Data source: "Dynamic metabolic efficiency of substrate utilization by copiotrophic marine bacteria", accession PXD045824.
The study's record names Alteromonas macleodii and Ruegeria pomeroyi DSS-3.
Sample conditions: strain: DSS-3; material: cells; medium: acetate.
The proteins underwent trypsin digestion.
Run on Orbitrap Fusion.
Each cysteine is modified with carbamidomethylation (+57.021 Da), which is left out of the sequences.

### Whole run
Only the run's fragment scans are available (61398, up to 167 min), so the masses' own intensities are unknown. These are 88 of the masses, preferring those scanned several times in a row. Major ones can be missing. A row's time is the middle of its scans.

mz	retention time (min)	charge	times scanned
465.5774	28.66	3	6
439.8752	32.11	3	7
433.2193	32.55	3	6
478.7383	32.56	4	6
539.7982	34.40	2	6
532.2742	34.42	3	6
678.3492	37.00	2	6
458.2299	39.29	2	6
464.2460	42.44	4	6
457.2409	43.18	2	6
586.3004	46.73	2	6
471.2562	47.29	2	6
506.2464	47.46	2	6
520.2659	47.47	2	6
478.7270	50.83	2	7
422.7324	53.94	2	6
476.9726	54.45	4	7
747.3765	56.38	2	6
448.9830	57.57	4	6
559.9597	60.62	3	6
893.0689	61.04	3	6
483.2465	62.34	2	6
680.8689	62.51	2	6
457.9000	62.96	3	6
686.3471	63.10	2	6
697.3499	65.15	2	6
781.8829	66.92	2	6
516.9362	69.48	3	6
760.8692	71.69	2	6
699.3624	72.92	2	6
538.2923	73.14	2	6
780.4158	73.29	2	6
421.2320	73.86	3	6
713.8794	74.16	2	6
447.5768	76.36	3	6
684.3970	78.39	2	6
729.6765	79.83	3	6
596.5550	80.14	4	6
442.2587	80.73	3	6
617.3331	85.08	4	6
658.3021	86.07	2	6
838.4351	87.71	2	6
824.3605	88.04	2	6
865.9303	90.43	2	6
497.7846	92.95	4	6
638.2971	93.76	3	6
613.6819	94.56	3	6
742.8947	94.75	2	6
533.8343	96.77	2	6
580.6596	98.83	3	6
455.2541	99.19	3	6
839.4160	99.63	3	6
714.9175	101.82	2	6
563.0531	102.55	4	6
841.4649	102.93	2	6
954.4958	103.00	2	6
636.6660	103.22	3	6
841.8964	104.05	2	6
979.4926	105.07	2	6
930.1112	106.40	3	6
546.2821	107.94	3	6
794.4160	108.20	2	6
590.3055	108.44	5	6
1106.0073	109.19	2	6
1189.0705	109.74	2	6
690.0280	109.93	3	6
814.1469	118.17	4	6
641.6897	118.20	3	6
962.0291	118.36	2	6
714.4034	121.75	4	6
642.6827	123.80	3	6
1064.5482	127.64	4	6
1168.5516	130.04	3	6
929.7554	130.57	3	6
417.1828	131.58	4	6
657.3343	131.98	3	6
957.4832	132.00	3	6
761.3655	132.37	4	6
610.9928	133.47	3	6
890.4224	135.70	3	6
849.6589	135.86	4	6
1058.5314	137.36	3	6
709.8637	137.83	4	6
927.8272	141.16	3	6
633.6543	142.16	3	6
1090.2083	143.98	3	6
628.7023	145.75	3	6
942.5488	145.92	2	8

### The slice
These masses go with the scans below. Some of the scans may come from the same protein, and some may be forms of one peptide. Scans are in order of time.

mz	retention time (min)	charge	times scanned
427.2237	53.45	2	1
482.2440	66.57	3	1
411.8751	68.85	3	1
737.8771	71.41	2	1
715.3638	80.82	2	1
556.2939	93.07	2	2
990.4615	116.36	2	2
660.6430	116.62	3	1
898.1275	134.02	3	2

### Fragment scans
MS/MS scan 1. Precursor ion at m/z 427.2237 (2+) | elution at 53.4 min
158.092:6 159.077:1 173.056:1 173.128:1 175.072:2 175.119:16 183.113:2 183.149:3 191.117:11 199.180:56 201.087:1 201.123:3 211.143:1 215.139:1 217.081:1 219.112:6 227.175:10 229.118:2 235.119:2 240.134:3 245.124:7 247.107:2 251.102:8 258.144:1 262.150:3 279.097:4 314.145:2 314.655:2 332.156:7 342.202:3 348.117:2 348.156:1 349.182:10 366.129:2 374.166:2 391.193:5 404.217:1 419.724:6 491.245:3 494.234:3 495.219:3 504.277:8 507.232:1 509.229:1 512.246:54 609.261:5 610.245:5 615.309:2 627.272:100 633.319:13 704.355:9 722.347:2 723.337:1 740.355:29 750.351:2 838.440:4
Best candidate: LLDYSSR
Estimated probability: 99%
What each peak is: 158.09 -> y1-NH3, 175.07 -> internal-SS, 175.12 -> y1, 199.18 -> a2, 201.12 -> internal-LD-CO, 227.18 -> b2, 229.12 -> internal-LD, 245.12 -> y2-NH3, 251.10 -> internal-YS, 262.15 -> y2, 279.10 -> internal-DY, 332.16 -> y3-NH3, 342.20 -> b3, 348.12 -> internal-DYS-H2O, 349.18 -> y3, 366.13 -> internal-DYS, 494.23 -> y4-H2O, 495.22 -> y4-NH3, 512.25 -> y4, 609.26 -> y5-H2O, 610.25 -> y5-NH3, 627.27 -> y5, 722.35 -> y6-H2O, 723.34 -> y6-NH3, 740.36 -> y6
Probably mixed in: FAELSER, charge 2, m/z 426.22; its peaks: 219.11 -> b2, 348.16 -> b3, 391.19 -> y3, 504.28 -> y4, 633.32 -> y5, 704.36 -> y6

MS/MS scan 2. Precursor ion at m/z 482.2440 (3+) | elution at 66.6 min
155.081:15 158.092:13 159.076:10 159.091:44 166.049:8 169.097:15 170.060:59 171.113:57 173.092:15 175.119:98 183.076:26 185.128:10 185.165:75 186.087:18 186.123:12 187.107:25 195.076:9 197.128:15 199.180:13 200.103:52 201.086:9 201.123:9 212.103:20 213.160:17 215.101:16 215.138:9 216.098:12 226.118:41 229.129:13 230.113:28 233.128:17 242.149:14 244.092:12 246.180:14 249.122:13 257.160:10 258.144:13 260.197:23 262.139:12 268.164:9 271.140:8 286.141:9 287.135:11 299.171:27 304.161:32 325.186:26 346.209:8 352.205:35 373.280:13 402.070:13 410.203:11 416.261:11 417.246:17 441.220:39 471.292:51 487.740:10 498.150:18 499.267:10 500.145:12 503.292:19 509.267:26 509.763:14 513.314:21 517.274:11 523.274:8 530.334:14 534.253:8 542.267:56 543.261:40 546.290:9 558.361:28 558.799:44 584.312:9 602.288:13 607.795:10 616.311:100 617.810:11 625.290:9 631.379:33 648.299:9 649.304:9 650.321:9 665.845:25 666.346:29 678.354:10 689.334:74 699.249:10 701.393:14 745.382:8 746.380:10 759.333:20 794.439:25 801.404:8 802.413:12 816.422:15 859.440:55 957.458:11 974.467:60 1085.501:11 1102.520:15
Best candidate: LGATQDGLFTHER
Estimated probability: 99%
What each peak is: 158.09 -> y1-NH3, 171.11 -> b2, 175.12 -> y1, 212.10 -> internal-GAT-H2O, 230.11 -> internal-GAT, 242.15 -> b3, 286.14 -> internal-DGL, 287.14 -> y2-NH3, 304.16 -> y2, 325.19 -> b4-H2O, 441.22 -> y3, 487.74 -> y8++, 499.27 -> internal-LFTH, 542.27 -> y4, 602.29 -> y10++, 625.29 -> b7-H2O, 689.33 -> y5, 802.41 -> y6, 859.44 -> y7, 974.47 -> y8, 1085.50 -> y9-NH3, 1102.52 -> y9

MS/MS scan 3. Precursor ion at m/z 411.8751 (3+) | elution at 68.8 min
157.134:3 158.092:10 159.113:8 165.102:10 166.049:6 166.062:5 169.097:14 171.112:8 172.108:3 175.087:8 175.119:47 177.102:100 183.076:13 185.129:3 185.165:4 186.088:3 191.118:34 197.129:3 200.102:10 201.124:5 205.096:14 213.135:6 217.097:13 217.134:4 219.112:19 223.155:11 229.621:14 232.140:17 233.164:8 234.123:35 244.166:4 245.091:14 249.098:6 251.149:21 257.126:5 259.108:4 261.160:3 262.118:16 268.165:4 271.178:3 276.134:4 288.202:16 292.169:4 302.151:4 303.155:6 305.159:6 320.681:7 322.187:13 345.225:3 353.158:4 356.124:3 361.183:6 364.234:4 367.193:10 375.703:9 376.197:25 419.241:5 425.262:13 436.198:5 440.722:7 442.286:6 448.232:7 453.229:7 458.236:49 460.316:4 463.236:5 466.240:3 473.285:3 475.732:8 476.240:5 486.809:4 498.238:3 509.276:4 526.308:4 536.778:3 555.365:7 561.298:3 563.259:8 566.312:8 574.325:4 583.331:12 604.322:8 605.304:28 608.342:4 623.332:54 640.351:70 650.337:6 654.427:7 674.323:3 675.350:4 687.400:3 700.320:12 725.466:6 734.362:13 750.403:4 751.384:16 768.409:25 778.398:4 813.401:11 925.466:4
Best candidate: GFNFQGGTHLR
Estimated probability: 99%
What each peak is: 158.09 -> y1-NH3, 175.12 -> y1, 177.10 -> a2, 186.09 -> internal-QG, 205.10 -> b2, 213.14 -> y3++, 223.16 -> internal-HL-CO, 234.12 -> internal-FN-CO, 251.15 -> internal-HL, 262.12 -> internal-FN, 271.18 -> y2-NH3, 276.13 -> internal-FQ, 288.20 -> y2, 292.17 -> y5++, 320.68 -> y6++, 353.16 -> internal-GGTH, 375.70 -> y7-H2O++, 376.20 -> y7-NH3++, 425.26 -> y3, 526.31 -> y4, 583.33 -> y5, 640.35 -> y6, 750.40 -> y7-H2O, 751.38 -> y7-NH3, 768.41 -> y7
Probably mixed in: GLLHIHDCLR, charge 3, m/z 411.89; its peaks: 171.11 -> b2, 448.23 -> y3, 563.26 -> y4, 700.32 -> y5, 813.40 -> y6

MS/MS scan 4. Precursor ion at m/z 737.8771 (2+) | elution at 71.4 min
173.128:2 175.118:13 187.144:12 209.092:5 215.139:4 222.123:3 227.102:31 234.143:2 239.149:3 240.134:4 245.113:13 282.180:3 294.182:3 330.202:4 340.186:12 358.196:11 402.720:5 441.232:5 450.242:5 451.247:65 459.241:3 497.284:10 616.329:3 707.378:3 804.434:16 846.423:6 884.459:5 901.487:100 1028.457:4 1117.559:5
Best candidate: [Acetyl]-TTLTDPPKEQFR
Estimated probability: 99%
What each peak is: 175.12 -> y1, 187.14 -> internal-TL-CO, 215.14 -> internal-TL, 227.10 -> b2-H2O, 245.11 -> b2, 330.20 -> a3, 340.19 -> b3-H2O, 358.20 -> b3, 402.72 -> y6++, 441.23 -> b4-H2O, 450.24 -> y3, 451.25 -> y7++, 459.24 -> b4, 707.38 -> y5, 804.43 -> y6, 884.46 -> y7-NH3, 901.49 -> y7, 1117.56 -> y9

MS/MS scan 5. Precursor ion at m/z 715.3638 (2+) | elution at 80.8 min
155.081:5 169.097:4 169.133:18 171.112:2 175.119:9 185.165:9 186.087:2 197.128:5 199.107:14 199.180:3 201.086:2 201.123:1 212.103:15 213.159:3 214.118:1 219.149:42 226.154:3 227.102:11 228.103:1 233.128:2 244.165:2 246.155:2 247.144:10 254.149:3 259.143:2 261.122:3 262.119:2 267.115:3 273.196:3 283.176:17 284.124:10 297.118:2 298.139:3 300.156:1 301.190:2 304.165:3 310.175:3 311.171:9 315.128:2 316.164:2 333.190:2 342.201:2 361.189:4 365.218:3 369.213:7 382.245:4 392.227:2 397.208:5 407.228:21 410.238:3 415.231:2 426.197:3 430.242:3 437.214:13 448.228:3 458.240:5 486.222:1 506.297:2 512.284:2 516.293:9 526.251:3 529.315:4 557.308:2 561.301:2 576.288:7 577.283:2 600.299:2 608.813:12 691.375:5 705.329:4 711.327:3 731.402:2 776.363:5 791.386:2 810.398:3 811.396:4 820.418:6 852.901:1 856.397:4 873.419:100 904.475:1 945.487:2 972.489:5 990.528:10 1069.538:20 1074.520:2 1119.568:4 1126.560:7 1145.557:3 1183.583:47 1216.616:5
Best candidate: FVGGPVPAEQSWR
Estimated probability: 99%
What each peak is: 155.08 -> internal-GP, 169.10 -> internal-PA, 169.13 -> internal-PV-CO, 175.12 -> y1, 197.13 -> internal-PV, 201.09 -> internal-AE, 212.10 -> internal-GGP, 214.12 -> internal-VGG, 219.15 -> a2, 247.14 -> b2, 254.15 -> internal-GPV, 298.14 -> internal-PAE, 304.17 -> b3, 311.17 -> internal-VGGP, 333.19 -> a4, 361.19 -> b4, 365.22 -> internal-PVPA, 397.21 -> internal-VPAE, 426.20 -> internal-PAEQ, 430.24 -> a5, 437.21 -> y7++, 448.23 -> y3, 458.24 -> b5, 529.32 -> a6, 557.31 -> b6, 576.29 -> y4, 705.33 -> y5, 776.36 -> y6, 856.40 -> y7-NH3, 873.42 -> y7, 972.49 -> y8, 1069.54 -> b11, 1126.56 -> y10, 1183.58 -> y11
Probably mixed in: LVPEGIEGQVPYK, charge 2, m/z 714.89; its peaks: 213.16 -> b2, 310.18 -> y2, 407.23 -> y3, 506.30 -> y4, 691.38 -> y6, 820.42 -> y7, 990.53 -> y9, 1119.57 -> y10, 1216.62 -> y11

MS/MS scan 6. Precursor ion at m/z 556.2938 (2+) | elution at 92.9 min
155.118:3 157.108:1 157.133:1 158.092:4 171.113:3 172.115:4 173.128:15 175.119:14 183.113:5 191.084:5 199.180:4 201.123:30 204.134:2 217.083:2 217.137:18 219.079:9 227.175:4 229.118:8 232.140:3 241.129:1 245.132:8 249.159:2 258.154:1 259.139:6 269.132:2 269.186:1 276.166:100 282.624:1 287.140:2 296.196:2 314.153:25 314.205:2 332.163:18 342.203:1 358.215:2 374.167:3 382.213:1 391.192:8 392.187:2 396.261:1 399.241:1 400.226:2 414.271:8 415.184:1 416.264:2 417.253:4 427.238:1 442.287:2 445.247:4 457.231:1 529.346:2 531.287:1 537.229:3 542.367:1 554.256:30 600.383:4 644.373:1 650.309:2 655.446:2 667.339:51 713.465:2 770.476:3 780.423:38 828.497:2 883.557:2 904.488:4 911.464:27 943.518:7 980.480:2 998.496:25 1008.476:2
Best candidate: LSMLLYDTR
Estimated probability: 99%
What each peak is: 157.11 -> y1-H2O, 158.09 -> y1-NH3, 173.13 -> a2, 175.12 -> y1, 183.11 -> b2-H2O, 191.08 -> internal-SM-CO, 199.18 -> internal-LL-CO, 201.12 -> b2, 217.08 -> internal-DT, 217.14 -> internal-ML-CO, 219.08 -> internal-SM, 227.18 -> internal-LL, 245.13 -> internal-ML, 258.15 -> y2-H2O, 259.14 -> y2-NH3, 276.17 -> y2, 314.15 -> b3-H2O, 332.16 -> b3, 358.22 -> internal-MLL, 374.17 -> y3-NH3, 391.19 -> y3, 417.25 -> a4, 427.24 -> b4-H2O, 445.25 -> b4, 537.23 -> y4-NH3, 554.26 -> y4, 650.31 -> y5-NH3, 667.34 -> y5, 780.42 -> y6, 911.46 -> y7, 980.48 -> y8-H2O, 998.50 -> y8

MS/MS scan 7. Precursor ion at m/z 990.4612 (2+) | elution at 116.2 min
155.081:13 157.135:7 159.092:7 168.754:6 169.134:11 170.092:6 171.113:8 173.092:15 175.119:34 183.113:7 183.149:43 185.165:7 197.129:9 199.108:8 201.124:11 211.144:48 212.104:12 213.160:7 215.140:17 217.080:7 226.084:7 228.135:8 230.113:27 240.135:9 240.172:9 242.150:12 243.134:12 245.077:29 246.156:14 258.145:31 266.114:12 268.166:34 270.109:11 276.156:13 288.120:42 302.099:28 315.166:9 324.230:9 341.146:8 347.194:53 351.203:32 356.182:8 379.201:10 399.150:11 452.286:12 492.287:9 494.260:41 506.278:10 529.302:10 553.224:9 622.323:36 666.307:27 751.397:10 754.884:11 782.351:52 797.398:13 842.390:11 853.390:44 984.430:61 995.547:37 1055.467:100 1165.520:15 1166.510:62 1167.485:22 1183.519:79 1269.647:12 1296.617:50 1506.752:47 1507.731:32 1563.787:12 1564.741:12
Best candidate: TADEGPLLQAMACGAFAEK
Estimated probability: 99%
What each peak is: 155.08 -> b2-H2O, 173.09 -> b2, 183.15 -> internal-PL-CO, 211.14 -> internal-PL, 217.08 -> internal-DE-CO, 242.15 -> internal-LQ, 245.08 -> internal-DE, 258.15 -> y2-H2O, 268.17 -> internal-GPL, 270.11 -> b3-H2O, 276.16 -> y2, 288.12 -> b3, 302.10 -> internal-DEG, 324.23 -> internal-PLL, 347.19 -> y3, 399.15 -> b4-H2O, 452.29 -> internal-PLLQ, 494.26 -> y4, 553.22 -> b6-H2O, 622.32 -> y6, 666.31 -> b7-H2O, 782.35 -> y7, 797.40 -> b8, 853.39 -> y8, 984.43 -> y9, 1055.47 -> y10, 1165.52 -> y11-H2O, 1166.51 -> y11-NH3, 1183.52 -> y11, 1296.62 -> y12, 1506.75 -> y14, 1563.79 -> y15

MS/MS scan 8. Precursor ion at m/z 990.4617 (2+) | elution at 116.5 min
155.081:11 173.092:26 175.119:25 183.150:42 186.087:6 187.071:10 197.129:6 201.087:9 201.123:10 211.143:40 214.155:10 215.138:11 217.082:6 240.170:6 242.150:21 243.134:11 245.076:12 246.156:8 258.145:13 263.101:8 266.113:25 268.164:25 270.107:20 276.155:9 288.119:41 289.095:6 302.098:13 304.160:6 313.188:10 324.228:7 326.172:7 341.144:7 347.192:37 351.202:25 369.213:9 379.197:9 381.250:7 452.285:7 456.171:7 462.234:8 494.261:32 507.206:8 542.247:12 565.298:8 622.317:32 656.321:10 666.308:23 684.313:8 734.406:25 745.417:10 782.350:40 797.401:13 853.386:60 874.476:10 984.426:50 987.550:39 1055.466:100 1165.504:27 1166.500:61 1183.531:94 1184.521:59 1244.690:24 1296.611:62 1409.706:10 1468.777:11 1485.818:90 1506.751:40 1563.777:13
Same precursor as scan 7 and at about the same time. The peaks in common include scan 7's y7, y8, y9, y10, y11, y12, y14 and y15.
Best candidate: TADEGPLLQAMACGAFAEK
Estimated probability: 99%
What each peak is: 155.08 -> b2-H2O, 173.09 -> b2, 183.15 -> internal-PL-CO, 187.07 -> internal-AD, 201.09 -> internal-AE, 211.14 -> internal-PL, 214.16 -> internal-LQ-CO, 217.08 -> internal-DE-CO, 242.15 -> internal-LQ, 245.08 -> internal-DE, 258.15 -> y2-H2O, 268.16 -> internal-GPL, 270.11 -> b3-H2O, 276.16 -> y2, 288.12 -> b3, 289.10 -> internal-ACG, 302.10 -> internal-DEG, 313.19 -> internal-LQA, 324.23 -> internal-PLL, 347.19 -> y3, 381.25 -> internal-GPLL, 452.29 -> internal-PLLQ, 456.17 -> b5-H2O, 494.26 -> y4, 565.30 -> y5, 622.32 -> y6, 656.32 -> a7, 666.31 -> b7-H2O, 684.31 -> b7, 782.35 -> y7, 797.40 -> b8, 853.39 -> y8, 984.43 -> y9, 1055.47 -> y10, 1165.50 -> y11-H2O, 1166.50 -> y11-NH3, 1183.53 -> y11, 1296.61 -> y12, 1409.71 -> y13, 1506.75 -> y14, 1563.78 -> y15

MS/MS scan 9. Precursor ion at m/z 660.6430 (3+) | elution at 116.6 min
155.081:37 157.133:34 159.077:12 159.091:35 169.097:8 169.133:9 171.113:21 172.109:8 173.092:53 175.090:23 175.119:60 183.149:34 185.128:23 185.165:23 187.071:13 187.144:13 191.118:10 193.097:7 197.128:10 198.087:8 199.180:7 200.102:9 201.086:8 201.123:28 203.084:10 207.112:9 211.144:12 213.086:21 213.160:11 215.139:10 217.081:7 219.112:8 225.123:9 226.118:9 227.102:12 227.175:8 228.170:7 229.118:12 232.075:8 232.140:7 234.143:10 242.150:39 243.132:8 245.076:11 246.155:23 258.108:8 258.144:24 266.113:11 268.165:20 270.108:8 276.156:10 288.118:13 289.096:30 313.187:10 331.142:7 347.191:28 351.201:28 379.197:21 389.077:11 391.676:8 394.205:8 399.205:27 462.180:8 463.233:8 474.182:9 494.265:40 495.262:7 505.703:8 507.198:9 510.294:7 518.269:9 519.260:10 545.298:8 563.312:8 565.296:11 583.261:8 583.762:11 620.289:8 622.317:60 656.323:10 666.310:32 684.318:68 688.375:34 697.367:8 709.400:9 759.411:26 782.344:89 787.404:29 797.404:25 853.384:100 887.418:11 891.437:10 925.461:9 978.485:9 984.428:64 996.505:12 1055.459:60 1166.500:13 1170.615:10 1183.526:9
Same neutral mass as scan 7, at another charge and at about the same time. Shared peaks include scan 7's y3, y4, y6, y7, y8, y9, y10 and y11.
Best candidate: TADEGPLLQAMACGAFAEK
Estimated probability: 99%
What each peak is: 155.08 -> b2-H2O, 159.08 -> internal-AD-CO, 172.11 -> internal-QA-CO, 173.09 -> b2, 175.09 -> internal-AM-CO, 183.15 -> internal-PL-CO, 187.07 -> internal-AD, 191.12 -> internal-AF-CO, 199.18 -> internal-LL-CO, 200.10 -> internal-QA, 201.09 -> internal-AE, 203.08 -> internal-AM, 211.14 -> internal-PL, 217.08 -> internal-DE-CO, 219.11 -> internal-AF, 227.18 -> internal-LL, 232.08 -> internal-AC, 242.15 -> internal-LQ, 245.08 -> internal-DE, 258.14 -> y2-H2O, 268.17 -> internal-GPL, 270.11 -> b3-H2O, 276.16 -> y2, 288.12 -> b3, 289.10 -> internal-ACG, 313.19 -> internal-LQA, 331.14 -> internal-QAM, 347.19 -> y3, 391.68 -> y7++, 474.18 -> b5, 494.27 -> y4, 565.30 -> y5, 583.26 -> y11-H2O++, 583.76 -> y11-H2O++ isotope, 622.32 -> y6, 656.32 -> a7, 666.31 -> b7-H2O, 684.32 -> b7, 782.34 -> y7, 797.40 -> b8, 853.38 -> y8, 925.46 -> b9, 978.49 -> b10-H2O, 984.43 -> y9, 996.51 -> b10, 1055.46 -> y10, 1166.50 -> y11-NH3, 1183.53 -> y11

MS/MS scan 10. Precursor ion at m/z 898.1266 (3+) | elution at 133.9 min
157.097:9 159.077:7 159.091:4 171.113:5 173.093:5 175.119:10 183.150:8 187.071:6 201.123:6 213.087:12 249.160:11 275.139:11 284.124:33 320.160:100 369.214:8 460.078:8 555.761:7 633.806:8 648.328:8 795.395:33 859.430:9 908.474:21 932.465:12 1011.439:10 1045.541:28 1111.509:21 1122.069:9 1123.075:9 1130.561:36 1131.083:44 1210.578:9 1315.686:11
Best candidate: GVYIPDALFSNSLGNVHLFGESSLR
Estimated probability: 90%
What each peak is: 157.10 -> b2, 159.08 -> internal-DA-CO, 171.11 -> internal-LG, 175.12 -> y1, 187.07 -> internal-DA, 201.12 -> internal-SL, 213.09 -> internal-PD, 284.12 -> internal-PDA, 320.16 -> b3, 648.33 -> y6, 795.40 -> y7, 908.47 -> y8, 932.47 -> y17++, 1045.54 -> y9, 1122.07 -> y21-NH3++, 1130.56 -> y21++, 1315.69 -> y12

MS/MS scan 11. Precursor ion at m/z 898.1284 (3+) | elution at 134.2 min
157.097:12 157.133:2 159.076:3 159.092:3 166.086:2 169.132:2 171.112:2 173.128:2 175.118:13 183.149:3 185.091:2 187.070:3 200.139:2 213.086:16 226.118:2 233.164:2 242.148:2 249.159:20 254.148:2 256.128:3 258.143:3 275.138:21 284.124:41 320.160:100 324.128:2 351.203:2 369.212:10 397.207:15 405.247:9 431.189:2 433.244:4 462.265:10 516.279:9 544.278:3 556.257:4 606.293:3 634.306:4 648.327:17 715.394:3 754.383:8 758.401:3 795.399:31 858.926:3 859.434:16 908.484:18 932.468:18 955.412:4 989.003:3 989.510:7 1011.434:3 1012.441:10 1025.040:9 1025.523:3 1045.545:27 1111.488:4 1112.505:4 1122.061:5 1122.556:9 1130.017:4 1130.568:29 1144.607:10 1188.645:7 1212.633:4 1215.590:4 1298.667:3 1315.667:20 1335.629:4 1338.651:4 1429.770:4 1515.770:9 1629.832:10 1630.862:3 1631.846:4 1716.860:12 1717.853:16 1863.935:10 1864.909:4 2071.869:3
The same precursor as scan 10 and at about the same time. The peaks in common include that scan's y1, y6, y7, y8, y9, y12, y17++ and y21++.
Best candidate: GVYIPDALFSNSLGNVHLFGESSLR
Estimated probability: 99%
What each peak is: 157.10 -> b2, 159.08 -> internal-DA-CO, 171.11 -> internal-LG, 175.12 -> y1, 185.09 -> internal-PD-CO, 187.07 -> internal-DA, 213.09 -> internal-PD, 258.14 -> internal-SLG, 284.12 -> internal-PDA, 320.16 -> b3, 397.21 -> internal-IPDA, 405.25 -> a4, 433.24 -> b4, 462.27 -> y4, 544.28 -> internal-PDALF, 648.33 -> y6, 758.40 -> y14++, 795.40 -> y7, 858.93 -> y16++, 908.48 -> y8, 932.47 -> y17++, 989.00 -> y18++, 989.51 -> y18++ isotope, 1045.55 -> y9, 1122.06 -> y21-NH3++, 1122.56 -> y21-NH3++ isotope, 1130.57 -> y21++, 1144.61 -> y10, 1315.67 -> y12, 1629.83 -> y15, 1716.86 -> y16, 1717.85 -> y16 isotope, 1863.94 -> y17

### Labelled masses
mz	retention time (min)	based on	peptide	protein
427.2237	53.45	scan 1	LLDYSSR	Glutamate/glutamine/aspartate/asparagine ABC transporter, permease protein (Q5LW23)
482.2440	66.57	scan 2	LGATQDGLFTHER	Acetyltransferase, GNAT family (Q5LNF8)
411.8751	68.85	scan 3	GFNFQGGTHLR	Glutamate/glutamine/aspartate/asparagine ABC transporter, permease protein (Q5LW23)
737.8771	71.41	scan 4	[Acetyl]-TTLTDPPKEQFR	Glutamate/glutamine/aspartate/asparagine ABC transporter, permease protein (Q5LW23)
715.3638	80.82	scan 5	FVGGPVPAEQSWR	Acetyltransferase, GNAT family (Q5LNF8)
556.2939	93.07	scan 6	LSMLLYDTR	Glutamate/glutamine/aspartate/asparagine ABC transporter, permease protein (Q5LW23)
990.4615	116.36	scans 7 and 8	TADEGPLLQAMACGAFAEK	Oxidoreductase, zinc-binding dehydrogenase family (Q5LKF1)
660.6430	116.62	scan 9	TADEGPLLQAMACGAFAEK	Oxidoreductase, zinc-binding dehydrogenase family (Q5LKF1)
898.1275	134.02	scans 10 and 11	GVYIPDALFSNSLGNVHLFGESSLR	Glutamate/glutamine/aspartate/asparagine ABC transporter, permease protein (Q5LW23)

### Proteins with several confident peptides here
- Scans 1, 3, 4, 6, 10 and 11: 5 peptides of Glutamate/glutamine/aspartate/asparagine ABC transporter, permease protein (SPO0520, Q5LW23). These scans cover residues 2-22, 75-81, 182-206 and 277-287 of its 422 residues.
- Scans 2 and 5: 2 peptides of Acetyltransferase, GNAT family (SPO3247, Q5LNF8). These scans cover residues 36-48 and 144-156 of its 180 residues.